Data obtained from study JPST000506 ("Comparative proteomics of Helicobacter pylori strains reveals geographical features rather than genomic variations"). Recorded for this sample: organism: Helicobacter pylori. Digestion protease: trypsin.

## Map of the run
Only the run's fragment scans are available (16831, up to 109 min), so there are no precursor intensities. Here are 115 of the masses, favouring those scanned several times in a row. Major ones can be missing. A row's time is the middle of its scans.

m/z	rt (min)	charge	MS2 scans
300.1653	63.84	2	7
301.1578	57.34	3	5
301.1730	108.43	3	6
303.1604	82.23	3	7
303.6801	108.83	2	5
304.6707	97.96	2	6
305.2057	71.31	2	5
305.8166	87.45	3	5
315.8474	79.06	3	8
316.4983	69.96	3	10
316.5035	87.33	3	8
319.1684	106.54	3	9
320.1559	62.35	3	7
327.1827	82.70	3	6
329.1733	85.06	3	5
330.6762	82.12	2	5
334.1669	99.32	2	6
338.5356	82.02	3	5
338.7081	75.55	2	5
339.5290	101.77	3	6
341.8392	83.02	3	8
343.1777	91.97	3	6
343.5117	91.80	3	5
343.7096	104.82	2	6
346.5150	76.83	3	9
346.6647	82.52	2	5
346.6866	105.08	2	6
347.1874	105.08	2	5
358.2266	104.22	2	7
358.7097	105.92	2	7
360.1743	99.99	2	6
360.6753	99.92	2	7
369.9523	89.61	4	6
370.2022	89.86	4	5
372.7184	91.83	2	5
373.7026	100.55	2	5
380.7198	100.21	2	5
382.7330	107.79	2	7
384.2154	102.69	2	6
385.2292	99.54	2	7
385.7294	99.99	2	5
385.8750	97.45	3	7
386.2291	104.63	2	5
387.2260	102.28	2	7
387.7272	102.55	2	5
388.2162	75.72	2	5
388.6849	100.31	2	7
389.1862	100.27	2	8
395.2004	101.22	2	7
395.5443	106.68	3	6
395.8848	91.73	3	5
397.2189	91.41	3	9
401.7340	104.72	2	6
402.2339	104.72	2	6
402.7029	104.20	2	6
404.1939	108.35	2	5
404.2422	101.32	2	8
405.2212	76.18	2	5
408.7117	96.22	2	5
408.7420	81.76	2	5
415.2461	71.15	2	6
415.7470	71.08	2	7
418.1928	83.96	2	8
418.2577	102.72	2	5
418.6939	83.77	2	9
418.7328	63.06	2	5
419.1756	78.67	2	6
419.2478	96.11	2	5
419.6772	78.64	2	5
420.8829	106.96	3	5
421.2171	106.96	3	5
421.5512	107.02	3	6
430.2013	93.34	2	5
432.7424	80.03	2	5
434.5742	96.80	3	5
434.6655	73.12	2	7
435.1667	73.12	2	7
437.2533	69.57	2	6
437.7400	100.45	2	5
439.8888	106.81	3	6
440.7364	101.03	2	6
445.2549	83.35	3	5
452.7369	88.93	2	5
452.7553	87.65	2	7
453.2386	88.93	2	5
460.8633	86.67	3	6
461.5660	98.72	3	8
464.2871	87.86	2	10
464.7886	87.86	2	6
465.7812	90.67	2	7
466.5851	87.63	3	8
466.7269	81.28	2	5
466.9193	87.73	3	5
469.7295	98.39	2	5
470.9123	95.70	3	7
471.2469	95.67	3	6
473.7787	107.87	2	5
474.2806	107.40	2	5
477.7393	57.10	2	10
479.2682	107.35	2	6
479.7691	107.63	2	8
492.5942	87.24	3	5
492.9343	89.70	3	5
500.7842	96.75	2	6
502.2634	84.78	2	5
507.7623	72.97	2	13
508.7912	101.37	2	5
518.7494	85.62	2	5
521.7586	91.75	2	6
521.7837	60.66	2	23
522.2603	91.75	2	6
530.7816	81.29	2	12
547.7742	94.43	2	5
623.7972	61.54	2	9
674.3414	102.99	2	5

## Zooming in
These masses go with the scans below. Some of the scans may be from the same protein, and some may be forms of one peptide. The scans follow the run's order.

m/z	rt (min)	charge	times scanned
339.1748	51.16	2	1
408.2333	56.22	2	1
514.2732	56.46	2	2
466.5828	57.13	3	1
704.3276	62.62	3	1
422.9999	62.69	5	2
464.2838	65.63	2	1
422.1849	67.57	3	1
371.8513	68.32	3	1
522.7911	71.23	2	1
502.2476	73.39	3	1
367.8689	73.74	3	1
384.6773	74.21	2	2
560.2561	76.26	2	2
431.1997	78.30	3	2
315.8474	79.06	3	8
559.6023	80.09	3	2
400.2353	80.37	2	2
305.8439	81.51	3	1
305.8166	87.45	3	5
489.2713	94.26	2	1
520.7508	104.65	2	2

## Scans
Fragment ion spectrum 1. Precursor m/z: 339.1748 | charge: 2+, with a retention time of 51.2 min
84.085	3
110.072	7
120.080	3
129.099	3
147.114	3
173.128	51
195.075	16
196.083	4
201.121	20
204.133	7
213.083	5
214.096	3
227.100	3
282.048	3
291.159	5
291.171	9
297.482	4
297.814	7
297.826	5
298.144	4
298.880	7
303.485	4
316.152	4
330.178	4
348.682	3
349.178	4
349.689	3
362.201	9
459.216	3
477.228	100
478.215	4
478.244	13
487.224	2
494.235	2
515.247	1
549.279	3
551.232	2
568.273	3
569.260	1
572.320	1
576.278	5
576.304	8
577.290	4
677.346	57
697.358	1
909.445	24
Ions assigned: [(477.228, "y5"), (677.346, "precursor"), (173.128, "a2"), (201.121, "b2"), (362.201, "y4"), (291.171, "y3"), (576.304, "y6"), (204.133, "y2"), (316.152, "b3"), (330.178, "precursor-H2O^2"), (298.144, "b3-H2O"), (459.216, "y5-H2O"), (147.114, "y1")]
Best candidate: TVDASGK
P(correct): 0.99
Source protein: LPP20 lipoprotein (lpp20, P0A0V0)

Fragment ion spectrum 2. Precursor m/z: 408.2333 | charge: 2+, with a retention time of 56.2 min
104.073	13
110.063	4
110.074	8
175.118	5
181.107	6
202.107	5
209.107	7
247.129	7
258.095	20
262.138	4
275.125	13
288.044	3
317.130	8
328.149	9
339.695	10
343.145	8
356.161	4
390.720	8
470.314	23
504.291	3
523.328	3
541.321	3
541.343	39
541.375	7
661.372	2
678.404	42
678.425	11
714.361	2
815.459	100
Ions assigned: [(815.459, "precursor"), (678.404, "y6"), (541.343, "y5"), (470.314, "y4"), (275.125, "b2"), (328.149, "b3-H2O"), (110.074, "imm. H"), (247.129, "a2"), (175.118, "y1"), (661.372, "y6-NH3")]
Best candidate: HHAPVVR
P(correct): 0.99
Source protein: a variant or close relative of GlutamylGlutaminyl-tRNA synthetase (gltX2, Q9ZLJ1)

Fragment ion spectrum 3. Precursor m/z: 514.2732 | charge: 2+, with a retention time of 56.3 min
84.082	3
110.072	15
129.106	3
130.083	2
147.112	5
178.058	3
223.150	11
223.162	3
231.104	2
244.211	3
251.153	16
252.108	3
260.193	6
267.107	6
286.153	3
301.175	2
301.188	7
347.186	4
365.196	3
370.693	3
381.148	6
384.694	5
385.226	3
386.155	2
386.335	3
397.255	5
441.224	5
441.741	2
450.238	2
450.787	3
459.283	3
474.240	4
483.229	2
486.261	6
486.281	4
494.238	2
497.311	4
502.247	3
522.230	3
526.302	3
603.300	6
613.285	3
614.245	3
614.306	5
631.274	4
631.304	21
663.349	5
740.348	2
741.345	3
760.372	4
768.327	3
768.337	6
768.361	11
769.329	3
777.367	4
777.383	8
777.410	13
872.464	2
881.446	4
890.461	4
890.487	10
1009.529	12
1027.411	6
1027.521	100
Ions assigned: [(631.304, "b5"), (251.153, "b2"), (110.072, "imm. H"), (777.410, "y6"), (768.361, "b6"), (890.487, "y7"), (260.193, "y2"), (603.300, "a5"), (147.112, "y1"), (441.224, "b7^2"), (663.349, "y5"), (397.255, "y3"), (881.446, "b7"), (760.372, "y6-NH3"), (347.186, "b3-H2O"), (526.302, "y4"), (502.247, "b4"), (365.196, "b3"), (84.082, "imm. K-NH3"), (613.285, "b5-H2O"), (494.238, "internal LNHE"), (872.464, "y7-H2O")]
Best candidate: HLNHEHLK
P(correct): 0.99
Source protein: GlutamylGlutaminyl-tRNA synthetase (gltX2, Q9ZLJ1)

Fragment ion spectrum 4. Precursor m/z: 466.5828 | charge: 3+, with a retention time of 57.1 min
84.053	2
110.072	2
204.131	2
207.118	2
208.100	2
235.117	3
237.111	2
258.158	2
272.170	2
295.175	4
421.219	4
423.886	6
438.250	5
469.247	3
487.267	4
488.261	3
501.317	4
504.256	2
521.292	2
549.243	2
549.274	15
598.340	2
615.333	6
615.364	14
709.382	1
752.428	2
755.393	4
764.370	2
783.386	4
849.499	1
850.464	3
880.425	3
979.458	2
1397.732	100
Ions assigned: [(549.274, "b4"), (615.364, "y5"), (421.219, "b3"), (501.317, "y4"), (783.386, "b6"), (880.425, "b7-NH3"), (598.340, "y5-NH3"), (110.072, "imm. H"), (258.158, "b2"), (752.428, "y6")]
Best candidate: RTYQPHNTPRK
P(correct): 0.99
Source protein: Large ribosomal subunit protein bL34 (rpmH, P66246)

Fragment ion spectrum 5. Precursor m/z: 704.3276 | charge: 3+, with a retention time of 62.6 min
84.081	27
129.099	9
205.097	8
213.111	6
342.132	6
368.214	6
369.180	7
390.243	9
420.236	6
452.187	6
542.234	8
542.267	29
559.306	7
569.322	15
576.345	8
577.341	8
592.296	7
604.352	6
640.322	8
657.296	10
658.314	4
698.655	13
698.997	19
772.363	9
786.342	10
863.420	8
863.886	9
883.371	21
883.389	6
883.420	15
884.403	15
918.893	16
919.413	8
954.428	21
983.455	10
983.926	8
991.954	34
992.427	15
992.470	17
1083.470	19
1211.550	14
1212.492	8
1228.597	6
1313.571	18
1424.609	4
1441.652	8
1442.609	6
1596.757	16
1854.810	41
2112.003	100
Ions assigned: [(1854.810, "y15"), (991.954, "y16^2"), (542.267, "y4"), (84.081, "imm. K-NH3"), (954.428, "y8"), (1083.470, "y9"), (1596.757, "y13"), (918.893, "y15-H2O^2"), (883.420, "b7-NH3"), (1211.550, "y10"), (698.655, "precursor-NH3^3"), (657.296, "y5"), (786.342, "y6"), (919.413, "y15-NH3^2"), (542.234, "y9^2"), (369.180, "b3-NH3"), (883.389, "y7"), (1228.597, "b10"), (342.132, "internal PED")]
Best candidate: KQEETQRQEAPEDTHER
P(correct): 0.99
Source protein: Uncharacterized protein (HG562_01950, A0AAE7TS88)

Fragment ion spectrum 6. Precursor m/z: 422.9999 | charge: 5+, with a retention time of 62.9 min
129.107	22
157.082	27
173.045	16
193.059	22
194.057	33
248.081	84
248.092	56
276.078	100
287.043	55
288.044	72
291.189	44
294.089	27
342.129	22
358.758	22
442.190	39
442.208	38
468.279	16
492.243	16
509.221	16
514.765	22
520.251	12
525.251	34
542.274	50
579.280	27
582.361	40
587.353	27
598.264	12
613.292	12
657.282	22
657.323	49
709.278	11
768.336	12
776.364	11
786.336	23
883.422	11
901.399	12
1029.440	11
The same neutral mass as scan 5, in a different charge state and at about the same time. Shared peaks include scan 5's y4, y5 and y6.
Ions assigned: [(542.274, "y4"), (442.190, "y7^2"), (442.208, "b7-NH3^2"), (525.251, "y4-NH3"), (579.280, "b9^2"), (786.336, "y6"), (342.129, "internal PED"), (514.765, "b8^2"), (657.282, "y5"), (768.336, "y6-H2O"), (709.278, "internal PEDTHE"), (776.364, "b13-H2O^2"), (883.422, "b7-NH3")]
Best candidate: KQEETQRQEAPEDTHER
P(correct): 0.90
Source protein: Uncharacterized protein (HG562_01950, A0AAE7TS88)

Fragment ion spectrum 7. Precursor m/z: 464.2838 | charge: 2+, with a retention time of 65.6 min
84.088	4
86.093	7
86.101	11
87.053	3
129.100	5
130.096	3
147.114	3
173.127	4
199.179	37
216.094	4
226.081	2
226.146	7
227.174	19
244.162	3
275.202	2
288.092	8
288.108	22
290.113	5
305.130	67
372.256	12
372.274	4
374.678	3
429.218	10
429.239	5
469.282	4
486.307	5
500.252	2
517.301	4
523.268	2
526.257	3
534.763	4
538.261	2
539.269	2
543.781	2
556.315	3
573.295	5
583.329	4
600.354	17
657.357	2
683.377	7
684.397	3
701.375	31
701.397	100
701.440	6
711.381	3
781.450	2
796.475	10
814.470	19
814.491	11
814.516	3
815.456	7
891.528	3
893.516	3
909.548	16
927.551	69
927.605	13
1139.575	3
Ions assigned: [(701.397, "y6"), (199.179, "a2"), (814.470, "y7"), (227.174, "b2"), (600.354, "y5"), (372.256, "y3"), (796.475, "y7-H2O"), (683.377, "y6-H2O"), (486.307, "y4"), (469.282, "y4-NH3"), (583.329, "y5-NH3"), (147.114, "y1"), (556.315, "b5"), (781.450, "b7"), (275.202, "y2")]
Best candidate: LLTNNPKK
P(correct): 0.99
Source protein: GTP cyclohydrolase-2 (ribA, A0AB73QN64)

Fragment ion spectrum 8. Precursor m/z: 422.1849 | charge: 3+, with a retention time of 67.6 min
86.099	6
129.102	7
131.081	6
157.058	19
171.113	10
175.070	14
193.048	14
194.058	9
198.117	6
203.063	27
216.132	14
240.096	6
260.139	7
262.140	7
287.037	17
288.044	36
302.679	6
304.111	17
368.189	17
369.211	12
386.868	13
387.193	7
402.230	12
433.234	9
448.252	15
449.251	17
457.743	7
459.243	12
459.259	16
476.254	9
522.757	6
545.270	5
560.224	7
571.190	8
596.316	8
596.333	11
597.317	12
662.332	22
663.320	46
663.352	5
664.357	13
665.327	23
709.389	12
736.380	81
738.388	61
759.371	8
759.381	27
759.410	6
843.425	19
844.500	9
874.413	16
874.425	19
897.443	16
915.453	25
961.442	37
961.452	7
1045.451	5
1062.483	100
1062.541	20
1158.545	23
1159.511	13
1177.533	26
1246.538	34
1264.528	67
Ions assigned: [(1062.483, "y10"), (961.442, "y9"), (759.381, "y7"), (203.063, "b2"), (1177.533, "y11"), (304.111, "b3"), (459.259, "y5"), (874.413, "y8"), (175.070, "a2"), (1159.511, "y11-H2O"), (402.230, "y4"), (596.316, "y6"), (129.102, "y1-H2O"), (1045.451, "y10-NH3")]
Best candidate: SDTSDYHGGPTK
P(correct): 0.99
Source protein: Alginate lyase domain-containing protein (C2R72_04270, A0A2T6VJM6)

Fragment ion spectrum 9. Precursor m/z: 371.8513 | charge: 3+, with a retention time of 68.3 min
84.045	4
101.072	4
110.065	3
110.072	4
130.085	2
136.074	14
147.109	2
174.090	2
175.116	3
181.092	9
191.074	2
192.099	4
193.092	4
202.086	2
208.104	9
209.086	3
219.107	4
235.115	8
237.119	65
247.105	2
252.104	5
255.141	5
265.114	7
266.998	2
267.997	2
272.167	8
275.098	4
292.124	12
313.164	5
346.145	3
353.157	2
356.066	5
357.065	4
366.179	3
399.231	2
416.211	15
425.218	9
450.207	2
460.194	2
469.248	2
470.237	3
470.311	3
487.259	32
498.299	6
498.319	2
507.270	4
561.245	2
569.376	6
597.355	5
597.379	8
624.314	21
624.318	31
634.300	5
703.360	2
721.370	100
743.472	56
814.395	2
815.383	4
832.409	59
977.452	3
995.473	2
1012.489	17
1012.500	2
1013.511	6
Ions assigned: [(721.370, "y6"), (237.119, "a2"), (832.409, "y7-NH3"), (487.259, "y4"), (624.318, "y5"), (416.211, "y7-H2O^2"), (136.074, "imm. Y"), (425.218, "y7^2"), (272.167, "y2"), (265.114, "b2"), (255.141, "y2-NH3"), (110.072, "imm. H"), (101.072, "imm. Q"), (84.045, "imm. Q-NH3"), (366.179, "precursor-NH3^3"), (470.237, "y4-NH3"), (175.116, "y1"), (247.105, "b2-H2O"), (469.248, "y4-H2O"), (703.360, "y6-H2O"), (995.473, "y8-NH3"), (1012.500, "y8"), (353.157, "internal HNT"), (450.207, "internal PHNT")]
Best candidate: TYQPHNTPR
P(correct): 0.99
Source protein: Large ribosomal subunit protein bL34 (rpmH, P66246)

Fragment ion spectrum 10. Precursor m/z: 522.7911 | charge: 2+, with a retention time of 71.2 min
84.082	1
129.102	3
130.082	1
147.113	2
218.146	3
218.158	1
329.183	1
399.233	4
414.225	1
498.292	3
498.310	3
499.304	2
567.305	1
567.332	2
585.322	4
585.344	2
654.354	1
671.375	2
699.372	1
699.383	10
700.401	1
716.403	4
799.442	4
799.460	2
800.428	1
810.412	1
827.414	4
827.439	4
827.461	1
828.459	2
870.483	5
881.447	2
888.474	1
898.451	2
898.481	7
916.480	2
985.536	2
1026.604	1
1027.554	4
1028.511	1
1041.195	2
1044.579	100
Ions assigned: [(1044.579, "precursor"), (699.383, "b6"), (898.481, "b8"), (870.483, "y8-H2O"), (827.439, "b7"), (399.233, "b3"), (799.442, "a7"), (218.146, "y2"), (498.310, "b4"), (129.102, "y1-H2O"), (585.344, "b5"), (567.332, "b5-H2O"), (881.447, "b8-NH3"), (147.113, "y1"), (329.183, "y3-NH3"), (414.225, "b7^2"), (810.412, "b7-NH3"), (84.082, "imm. K-NH3"), (888.474, "y8")]
Best candidate: RLEVSNQAK
P(correct): 0.99
Source protein: GTP cyclohydrolase-2 (ribA, A0AB73QN64)

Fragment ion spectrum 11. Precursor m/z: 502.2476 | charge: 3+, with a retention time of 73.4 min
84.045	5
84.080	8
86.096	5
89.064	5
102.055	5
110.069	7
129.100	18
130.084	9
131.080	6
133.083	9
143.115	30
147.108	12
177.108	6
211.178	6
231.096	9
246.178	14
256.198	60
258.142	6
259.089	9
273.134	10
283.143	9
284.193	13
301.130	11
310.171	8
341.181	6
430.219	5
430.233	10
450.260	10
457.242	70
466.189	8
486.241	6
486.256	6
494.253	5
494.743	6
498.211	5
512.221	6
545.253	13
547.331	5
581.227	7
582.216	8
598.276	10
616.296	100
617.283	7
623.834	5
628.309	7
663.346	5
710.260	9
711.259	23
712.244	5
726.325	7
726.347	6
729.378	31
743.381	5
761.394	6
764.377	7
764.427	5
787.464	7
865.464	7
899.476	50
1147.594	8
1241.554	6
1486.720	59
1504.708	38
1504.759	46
Ions assigned: [(246.178, "y2"), (598.276, "b5-NH3"), (231.096, "a2"), (259.089, "b2"), (130.084, "y1-NH3"), (84.080, "imm. K-NH3"), (1147.594, "y9"), (726.325, "b6-H2O"), (1241.554, "b10-H2O"), (761.394, "y6"), (486.256, "b4"), (84.045, "imm. E-H2O"), (102.055, "a1"), (623.834, "y10^2"), (743.381, "y6-H2O")]
Best candidate: EEVKEEEKEEVK
P(correct): 0.90
Source protein: a variant or close relative of Poly E-rich protein (HG562_01865, A0AAE7P663)

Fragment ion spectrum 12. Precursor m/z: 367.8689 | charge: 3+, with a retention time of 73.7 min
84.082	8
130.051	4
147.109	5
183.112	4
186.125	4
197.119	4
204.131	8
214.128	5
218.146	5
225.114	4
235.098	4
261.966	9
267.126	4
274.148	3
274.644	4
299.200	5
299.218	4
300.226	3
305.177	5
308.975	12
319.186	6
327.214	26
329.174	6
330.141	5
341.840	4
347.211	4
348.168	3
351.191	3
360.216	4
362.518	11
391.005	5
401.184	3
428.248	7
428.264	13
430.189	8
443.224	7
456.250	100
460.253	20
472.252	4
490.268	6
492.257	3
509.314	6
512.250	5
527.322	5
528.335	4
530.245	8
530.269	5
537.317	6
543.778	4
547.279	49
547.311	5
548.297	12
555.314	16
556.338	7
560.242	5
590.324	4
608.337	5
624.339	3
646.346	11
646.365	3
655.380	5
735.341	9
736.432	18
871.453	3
Relative to scan 10, the neutral mass is about 57.02 Da heavier. The peaks in common include that scan's y1 and y2. Shifted by that mass: that scan's b3 to 456.250, b4 to 555.314.
Ions assigned: [(456.250, "b3"), (547.279, "y5"), (327.214, "b2"), (460.253, "y4"), (555.314, "b4"), (428.264, "a3"), (646.346, "y6"), (530.245, "y5-NH3"), (430.189, "internal EVSN"), (443.224, "y4-NH3"), (537.317, "b4-H2O"), (329.174, "y3-NH3"), (527.322, "a4"), (147.109, "y1"), (214.128, "b1"), (218.146, "y2"), (299.218, "a2"), (274.148, "y5^2"), (624.339, "b5-H2O"), (871.453, "y8-NH3")]
Best candidate: [Carbamidomethyl]-RLEVSNQAK
P(correct): 0.90
Source protein: GTP cyclohydrolase-2 (ribA, A0AB73QN64)

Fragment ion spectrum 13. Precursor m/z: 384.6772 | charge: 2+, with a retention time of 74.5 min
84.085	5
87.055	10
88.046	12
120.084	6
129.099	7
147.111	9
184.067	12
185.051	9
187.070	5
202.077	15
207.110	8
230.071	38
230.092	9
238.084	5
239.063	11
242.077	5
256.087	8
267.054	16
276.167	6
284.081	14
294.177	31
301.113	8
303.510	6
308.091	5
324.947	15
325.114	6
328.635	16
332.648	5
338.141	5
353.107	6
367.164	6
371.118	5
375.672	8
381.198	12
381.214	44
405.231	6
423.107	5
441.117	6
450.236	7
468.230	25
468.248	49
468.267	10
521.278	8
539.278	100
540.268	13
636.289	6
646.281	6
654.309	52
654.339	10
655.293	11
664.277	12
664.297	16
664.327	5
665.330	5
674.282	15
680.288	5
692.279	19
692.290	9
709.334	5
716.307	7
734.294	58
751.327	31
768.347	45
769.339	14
Ions assigned: [(539.278, "y5"), (654.309, "y6"), (468.248, "y4"), (768.347, "precursor"), (381.214, "y3"), (294.177, "y2"), (87.055, "a1"), (147.111, "y1"), (301.113, "b3"), (521.278, "y5-H2O"), (375.672, "precursor-H2O^2"), (450.236, "y4-H2O"), (120.084, "imm. F"), (636.289, "y6-H2O"), (371.118, "b4-NH3")]
Best candidate: NDASSFK
P(correct): 0.99
Source protein: Sodium:calcium antiporter (AM496_07515, A0ABD4B3S0)

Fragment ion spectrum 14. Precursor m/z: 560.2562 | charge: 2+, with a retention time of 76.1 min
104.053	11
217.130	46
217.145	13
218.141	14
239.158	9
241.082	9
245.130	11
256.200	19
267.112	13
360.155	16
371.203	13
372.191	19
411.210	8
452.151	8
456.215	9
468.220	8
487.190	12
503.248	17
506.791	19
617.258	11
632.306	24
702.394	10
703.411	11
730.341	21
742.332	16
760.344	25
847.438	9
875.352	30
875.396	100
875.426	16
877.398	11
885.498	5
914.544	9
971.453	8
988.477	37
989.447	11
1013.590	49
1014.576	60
Ions assigned: [(875.396, "y7"), (988.477, "y8"), (760.344, "y6"), (632.306, "y5"), (372.191, "y3-NH3"), (503.248, "y4"), (360.155, "b3"), (742.332, "y6-H2O"), (371.203, "y3-H2O"), (617.258, "b5"), (104.053, "imm. M"), (245.130, "b2"), (971.453, "y8-NH3")]
Best candidate: MLDQENQNK
P(correct): 0.98
Source protein: Sodium:calcium antiporter (AM496_07515, A0ABD4B3S0)

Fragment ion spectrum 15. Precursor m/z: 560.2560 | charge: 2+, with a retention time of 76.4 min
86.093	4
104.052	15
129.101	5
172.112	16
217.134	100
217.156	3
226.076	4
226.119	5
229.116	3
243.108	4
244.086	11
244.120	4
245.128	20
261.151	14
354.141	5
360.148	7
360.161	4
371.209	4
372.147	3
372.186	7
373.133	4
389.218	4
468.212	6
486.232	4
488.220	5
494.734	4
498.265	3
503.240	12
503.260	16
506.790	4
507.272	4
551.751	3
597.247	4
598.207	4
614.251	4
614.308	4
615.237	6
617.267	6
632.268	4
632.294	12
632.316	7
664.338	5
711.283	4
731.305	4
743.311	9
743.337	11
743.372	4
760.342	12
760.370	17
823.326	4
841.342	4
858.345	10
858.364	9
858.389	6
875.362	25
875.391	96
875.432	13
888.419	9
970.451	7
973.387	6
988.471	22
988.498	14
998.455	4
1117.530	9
Same precursor as scan 14 and at about the same time. Shared peaks include that scan's b2, b3, b5, y4, y5, y7 and y8.
Ions assigned: [(217.134, "a2"), (875.391, "y7"), (988.471, "y8"), (245.128, "b2"), (760.370, "y6"), (503.260, "y4"), (104.052, "imm. M"), (261.151, "y2"), (632.294, "y5"), (743.337, "y6-NH3"), (858.364, "y7-NH3"), (372.186, "y3-NH3"), (970.451, "y8-H2O"), (617.267, "b5"), (973.387, "b8"), (488.220, "b4"), (129.101, "y1-H2O"), (243.108, "internal NQ"), (389.218, "y3"), (486.232, "y4-NH3"), (731.305, "b6"), (841.342, "b7-H2O"), (360.161, "b3"), (494.734, "y8^2"), (551.751, "precursor-NH3^2")]
Best candidate: MLDQENQNK
P(correct): 0.99
Source protein: Sodium:calcium antiporter (AM496_07515, A0ABD4B3S0)

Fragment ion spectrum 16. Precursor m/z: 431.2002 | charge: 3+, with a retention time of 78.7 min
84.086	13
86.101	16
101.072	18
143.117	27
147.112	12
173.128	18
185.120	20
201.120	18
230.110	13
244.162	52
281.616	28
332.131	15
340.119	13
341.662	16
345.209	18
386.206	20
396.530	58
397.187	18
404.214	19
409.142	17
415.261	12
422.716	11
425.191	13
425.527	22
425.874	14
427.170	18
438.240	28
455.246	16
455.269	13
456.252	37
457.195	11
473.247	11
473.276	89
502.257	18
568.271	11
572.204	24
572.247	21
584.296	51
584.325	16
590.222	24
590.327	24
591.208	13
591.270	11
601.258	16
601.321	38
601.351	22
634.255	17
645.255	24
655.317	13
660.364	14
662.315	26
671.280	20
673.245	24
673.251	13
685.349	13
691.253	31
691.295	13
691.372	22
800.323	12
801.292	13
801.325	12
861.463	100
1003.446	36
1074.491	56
Ions assigned: [(473.276, "y4"), (244.162, "y2"), (584.296, "y5-NH3"), (601.321, "y5"), (456.252, "y4-NH3"), (691.253, "b6"), (572.204, "b5-H2O"), (590.222, "b5"), (425.527, "precursor-NH3^3"), (345.209, "y3"), (409.142, "b4-H2O"), (425.191, "precursor-H2O^3"), (340.119, "b3"), (673.251, "b6-H2O"), (685.349, "y6-NH3"), (455.269, "y4-H2O"), (147.112, "y1"), (801.325, "b7-H2O")]
Best candidate: DSHSYTQQTPK
P(correct): 0.99
Source protein: Prokaryotic metallothionein family protein (F7218_01405, A0A7K1NYS0)

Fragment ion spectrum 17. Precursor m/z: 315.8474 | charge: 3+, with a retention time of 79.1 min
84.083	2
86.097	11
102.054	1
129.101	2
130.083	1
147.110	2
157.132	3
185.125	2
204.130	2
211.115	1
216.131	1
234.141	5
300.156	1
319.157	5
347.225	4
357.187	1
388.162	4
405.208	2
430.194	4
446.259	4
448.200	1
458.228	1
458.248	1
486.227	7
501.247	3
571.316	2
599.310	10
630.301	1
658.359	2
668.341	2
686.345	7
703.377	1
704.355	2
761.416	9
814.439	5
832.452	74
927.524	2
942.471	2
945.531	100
Ions assigned: [(832.452, "y7"), (86.097, "imm. L/I"), (599.310, "b5"), (761.416, "y6"), (486.227, "internal AREE"), (814.439, "y7-H2O"), (234.141, "y2"), (347.225, "y3"), (157.132, "a2"), (129.101, "y1-H2O"), (147.110, "y1"), (185.125, "b2"), (458.248, "y4-H2O"), (102.054, "imm. E"), (216.131, "y2-H2O"), (130.083, "y1-NH3"), (300.156, "b5^2")]
Best candidate: LAREELSK
P(correct): 0.99
Source protein: Preprotein translocase subunit SecE (secE, A0A024C2R9)

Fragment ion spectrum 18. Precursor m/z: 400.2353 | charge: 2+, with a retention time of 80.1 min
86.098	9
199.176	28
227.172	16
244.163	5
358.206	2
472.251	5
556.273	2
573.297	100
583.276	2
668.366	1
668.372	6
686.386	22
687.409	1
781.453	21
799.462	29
Relative to scan 7, the neutral mass is about 128.10 Da lighter. The peaks in common include scan 7's b2. Shifted by that mass: that scan's y3 to 244.163 (y2 here), y4 to 358.206 (y3 here), y5 to 472.251 (y4 here), y6 to 573.297 (y5 here), y7 to 686.386 (y6 here).
Ions assigned: [(573.297, "y5"), (799.462, "precursor"), (199.176, "a2"), (686.386, "y6"), (227.172, "b2"), (86.098, "imm. L/I"), (668.372, "y6-H2O"), (244.163, "y2"), (472.251, "y4"), (358.206, "y3"), (556.273, "y5-NH3")]
Best candidate: LLTNNPK
P(correct): 0.99
Source protein: GTP cyclohydrolase-2 (ribA, A0AB73QN64)

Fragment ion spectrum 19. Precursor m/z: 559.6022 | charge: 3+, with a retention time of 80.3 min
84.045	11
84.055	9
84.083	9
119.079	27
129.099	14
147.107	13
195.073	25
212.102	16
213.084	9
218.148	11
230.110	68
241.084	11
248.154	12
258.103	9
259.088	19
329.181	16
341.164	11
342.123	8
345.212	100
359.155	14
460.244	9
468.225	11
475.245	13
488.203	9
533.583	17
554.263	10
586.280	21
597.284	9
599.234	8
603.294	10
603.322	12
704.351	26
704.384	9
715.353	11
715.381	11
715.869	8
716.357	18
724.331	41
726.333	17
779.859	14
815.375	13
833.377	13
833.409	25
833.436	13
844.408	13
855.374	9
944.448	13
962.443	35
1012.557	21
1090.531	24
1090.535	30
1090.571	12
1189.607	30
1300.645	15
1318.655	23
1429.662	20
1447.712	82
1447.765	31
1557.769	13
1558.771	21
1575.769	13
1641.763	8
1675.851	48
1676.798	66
Ions assigned: [(230.110, "a2"), (962.443, "y8"), (1090.535, "y9"), (704.351, "y6"), (833.409, "y7"), (586.280, "y5-NH3"), (329.181, "y3-NH3"), (359.155, "a3"), (815.375, "y7-H2O"), (844.408, "b7"), (475.245, "y4"), (944.448, "y8-H2O"), (218.148, "y2"), (715.353, "b6"), (84.045, "imm. E-H2O"), (241.084, "b2-NH3"), (603.294, "y5"), (258.103, "b2")]
Best candidate: EQESIKEETQEQAK
P(correct): 0.99
Source protein: Poly E-rich protein (HG562_01865, A0AAE7P663)

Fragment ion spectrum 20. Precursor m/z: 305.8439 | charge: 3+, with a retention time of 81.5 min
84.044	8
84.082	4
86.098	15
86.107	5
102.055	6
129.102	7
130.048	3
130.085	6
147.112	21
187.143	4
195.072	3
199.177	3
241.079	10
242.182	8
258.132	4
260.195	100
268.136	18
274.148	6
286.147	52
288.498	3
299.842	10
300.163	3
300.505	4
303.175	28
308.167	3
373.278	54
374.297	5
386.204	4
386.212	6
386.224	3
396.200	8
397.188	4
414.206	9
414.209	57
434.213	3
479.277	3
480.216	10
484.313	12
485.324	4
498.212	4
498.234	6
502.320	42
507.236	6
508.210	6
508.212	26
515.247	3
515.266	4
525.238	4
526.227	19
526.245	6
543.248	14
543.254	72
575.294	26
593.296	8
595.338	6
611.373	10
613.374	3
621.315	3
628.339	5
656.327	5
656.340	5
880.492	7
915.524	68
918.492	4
Ions assigned: [(260.195, "y2"), (543.254, "b4"), (915.524, "precursor"), (414.209, "b3"), (373.278, "y3"), (286.147, "b2"), (502.320, "y4"), (147.112, "y1"), (526.227, "b4-NH3"), (268.136, "b2-H2O"), (86.098, "imm. L/I"), (484.313, "y4-H2O"), (299.842, "precursor-H2O^3"), (396.200, "b3-H2O"), (84.044, "imm. E-H2O"), (129.102, "y1-H2O"), (130.085, "y1-NH3"), (386.212, "a3"), (102.055, "imm. E"), (628.339, "a5"), (656.340, "b5"), (525.238, "b4-H2O"), (187.143, "y3^2")]
Best candidate: REQEILK
P(correct): 0.99
Source protein: chorismate mutase (F7218_00940, A0A086RSR3)

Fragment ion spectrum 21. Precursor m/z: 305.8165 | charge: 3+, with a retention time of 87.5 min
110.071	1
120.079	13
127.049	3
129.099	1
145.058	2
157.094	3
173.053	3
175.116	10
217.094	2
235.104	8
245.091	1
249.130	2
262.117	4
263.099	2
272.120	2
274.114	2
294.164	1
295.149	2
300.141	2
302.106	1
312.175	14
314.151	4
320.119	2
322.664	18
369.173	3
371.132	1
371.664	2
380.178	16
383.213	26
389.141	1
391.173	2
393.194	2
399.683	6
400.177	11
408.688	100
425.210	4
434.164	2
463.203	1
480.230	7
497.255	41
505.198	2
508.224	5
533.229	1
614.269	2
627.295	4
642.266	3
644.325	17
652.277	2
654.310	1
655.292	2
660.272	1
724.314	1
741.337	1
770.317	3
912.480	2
Ions assigned: [(408.688, "y7^2"), (497.255, "y4"), (383.213, "y3"), (322.664, "y5^2"), (644.325, "y5"), (380.178, "y6^2"), (312.175, "y2"), (120.079, "imm. F"), (400.177, "y7-NH3^2"), (175.116, "y1"), (235.104, "internal DF-CO"), (480.230, "y4-NH3"), (399.683, "y7-H2O^2"), (314.151, "y5-NH3^2"), (262.117, "internal FN"), (627.295, "y5-NH3"), (157.094, "b2"), (173.053, "internal GD"), (320.119, "internal GDF"), (249.130, "y4^2"), (371.664, "y6-NH3^2"), (263.099, "internal DF"), (300.141, "precursor-NH3^3"), (145.058, "internal GD-CO"), (295.149, "y2-NH3"), (434.164, "internal GDFN"), (272.120, "b3"), (724.314, "b7-NH3"), (110.071, "imm. H"), (129.099, "a2"), (741.337, "b7"), (294.164, "y2-H2O"), (533.229, "b5")]
Best candidate: VGDFNAHR
P(correct): 0.99
Source protein: Large ribosomal subunit protein bL17 (rplQ, P56042)

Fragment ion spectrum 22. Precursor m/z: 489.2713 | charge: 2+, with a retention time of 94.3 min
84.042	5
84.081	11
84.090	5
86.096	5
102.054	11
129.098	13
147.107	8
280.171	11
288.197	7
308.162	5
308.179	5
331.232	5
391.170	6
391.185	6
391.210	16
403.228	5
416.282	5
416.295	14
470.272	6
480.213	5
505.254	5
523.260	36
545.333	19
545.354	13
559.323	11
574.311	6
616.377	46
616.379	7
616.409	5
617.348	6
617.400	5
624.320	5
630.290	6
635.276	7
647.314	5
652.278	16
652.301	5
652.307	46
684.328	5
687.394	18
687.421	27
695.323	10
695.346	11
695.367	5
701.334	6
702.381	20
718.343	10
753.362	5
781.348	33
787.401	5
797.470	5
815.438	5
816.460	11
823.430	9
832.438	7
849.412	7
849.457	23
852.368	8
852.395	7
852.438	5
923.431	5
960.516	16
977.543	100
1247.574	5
Ions assigned: [(977.543, "precursor"), (849.457, "y7"), (702.381, "y6"), (84.081, "imm. K-NH3"), (102.054, "imm. E"), (718.343, "b6"), (701.334, "b6-NH3"), (574.311, "y5"), (630.290, "b5-NH3"), (86.096, "imm. L/I"), (647.314, "b5"), (331.232, "y3")]
Best candidate: KFQENALK
P(correct): 0.90
Source protein: chorismate mutase (F7218_00940, A0A086RSR3)

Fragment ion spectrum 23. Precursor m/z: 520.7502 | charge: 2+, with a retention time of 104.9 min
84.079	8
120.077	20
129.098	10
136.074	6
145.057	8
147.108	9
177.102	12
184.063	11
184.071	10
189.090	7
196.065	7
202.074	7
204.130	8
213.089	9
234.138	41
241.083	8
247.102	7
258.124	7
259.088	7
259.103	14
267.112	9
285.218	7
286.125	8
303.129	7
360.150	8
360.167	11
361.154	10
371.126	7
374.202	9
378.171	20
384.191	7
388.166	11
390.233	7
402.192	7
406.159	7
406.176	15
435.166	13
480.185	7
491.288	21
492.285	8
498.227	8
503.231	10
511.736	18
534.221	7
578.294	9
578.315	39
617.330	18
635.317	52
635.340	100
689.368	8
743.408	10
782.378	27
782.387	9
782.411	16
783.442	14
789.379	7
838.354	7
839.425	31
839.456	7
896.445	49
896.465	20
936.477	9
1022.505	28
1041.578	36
Ions assigned: [(635.340, "y7"), (896.445, "y10"), (578.315, "y6"), (839.425, "y9"), (491.288, "y5"), (617.330, "y7-H2O"), (782.411, "y8"), (406.176, "b5"), (259.103, "b4"), (388.166, "b5-H2O"), (184.071, "b3-H2O"), (84.079, "imm. K-NH3"), (303.129, "internal GSTG"), (390.233, "y4")]
Best candidate: GSGGFGSTGVSK
P(correct): 0.99
Source protein: Deoxyuridine 5'-triphosphate nucleotidohydrolase (dut, O25536)

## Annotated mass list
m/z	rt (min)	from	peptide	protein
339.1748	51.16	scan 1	TVDASGK	lpp20
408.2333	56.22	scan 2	HHAPVVR	a variant or close relative of gltX2
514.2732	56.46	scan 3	HLNHEHLK	gltX2
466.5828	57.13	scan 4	RTYQPHNTPRK	rpmH
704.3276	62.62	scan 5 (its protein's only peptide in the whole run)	KQEETQRQEAPEDTHER	Uncharacterized protein (A0AAE7TS88) (rests on one peptide)
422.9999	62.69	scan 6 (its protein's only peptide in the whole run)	KQEETQRQEAPEDTHER	Uncharacterized protein (A0AAE7TS88) (rests on one peptide)
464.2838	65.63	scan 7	LLTNNPKK	ribA
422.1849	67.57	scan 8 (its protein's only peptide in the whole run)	SDTSDYHGGPTK	Alginate lyase domain-containing protein (A0A2T6VJM6) (rests on one peptide)
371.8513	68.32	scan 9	TYQPHNTPR	rpmH
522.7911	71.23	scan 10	RLEVSNQAK	ribA
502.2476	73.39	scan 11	EEVKEEEKEEVK	a variant or close relative of Poly E-rich protein (A0AAE7P663)
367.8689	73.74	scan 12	[Carbamidomethyl]-RLEVSNQAK	ribA
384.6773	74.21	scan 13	NDASSFK	Sodium:calcium antiporter (A0ABD4B3S0)
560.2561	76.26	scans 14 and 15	MLDQENQNK	Sodium:calcium antiporter (A0ABD4B3S0)
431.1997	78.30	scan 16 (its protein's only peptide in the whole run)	DSHSYTQQTPK	Prokaryotic metallothionein family protein (A0A7K1NYS0) (rests on one peptide)
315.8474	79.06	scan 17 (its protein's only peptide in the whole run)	LAREELSK	secE (rests on one peptide)
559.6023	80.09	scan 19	EQESIKEETQEQAK	Poly E-rich protein (A0AAE7P663)
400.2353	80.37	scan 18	LLTNNPK	ribA
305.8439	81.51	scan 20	REQEILK	chorismate mutase (A0A086RSR3)
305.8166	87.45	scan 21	VGDFNAHR	rplQ
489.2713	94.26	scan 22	KFQENALK	chorismate mutase (A0A086RSR3)
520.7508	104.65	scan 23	GSGGFGSTGVSK	dut

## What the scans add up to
- Scans 2 and 3: 2 peptides of GlutamylGlutaminyl-tRNA synthetase (gltX2, Q9ZLJ1) or of its close relatives.
- Scans 4 and 9: 2 peptides of Large ribosomal subunit protein bL34 (rpmH, P66246). These scans cover residues 3-13 of its 44 residues.
- Scans 7, 10, 12 and 18: 3 peptides of GTP cyclohydrolase-2 (ribA, A0AB73QN64). These scans cover residues 3-11 and 147-154 of its 192 residues.
- Scans 11 and 19: 2 peptides of Poly E-rich protein (HG562_01865, A0AAE7P663) or of its close relatives.
- Scans 13, 14 and 15: 2 peptides of Sodium:calcium antiporter (AM496_07515, A0ABD4B3S0). These scans cover residues 137-143 and 257-265 of its 268 residues.
- Scans 20 and 22: 2 peptides of chorismate mutase (F7218_00940, A0A086RSR3). These scans cover residues 51-57 and 85-92 of its 96 residues.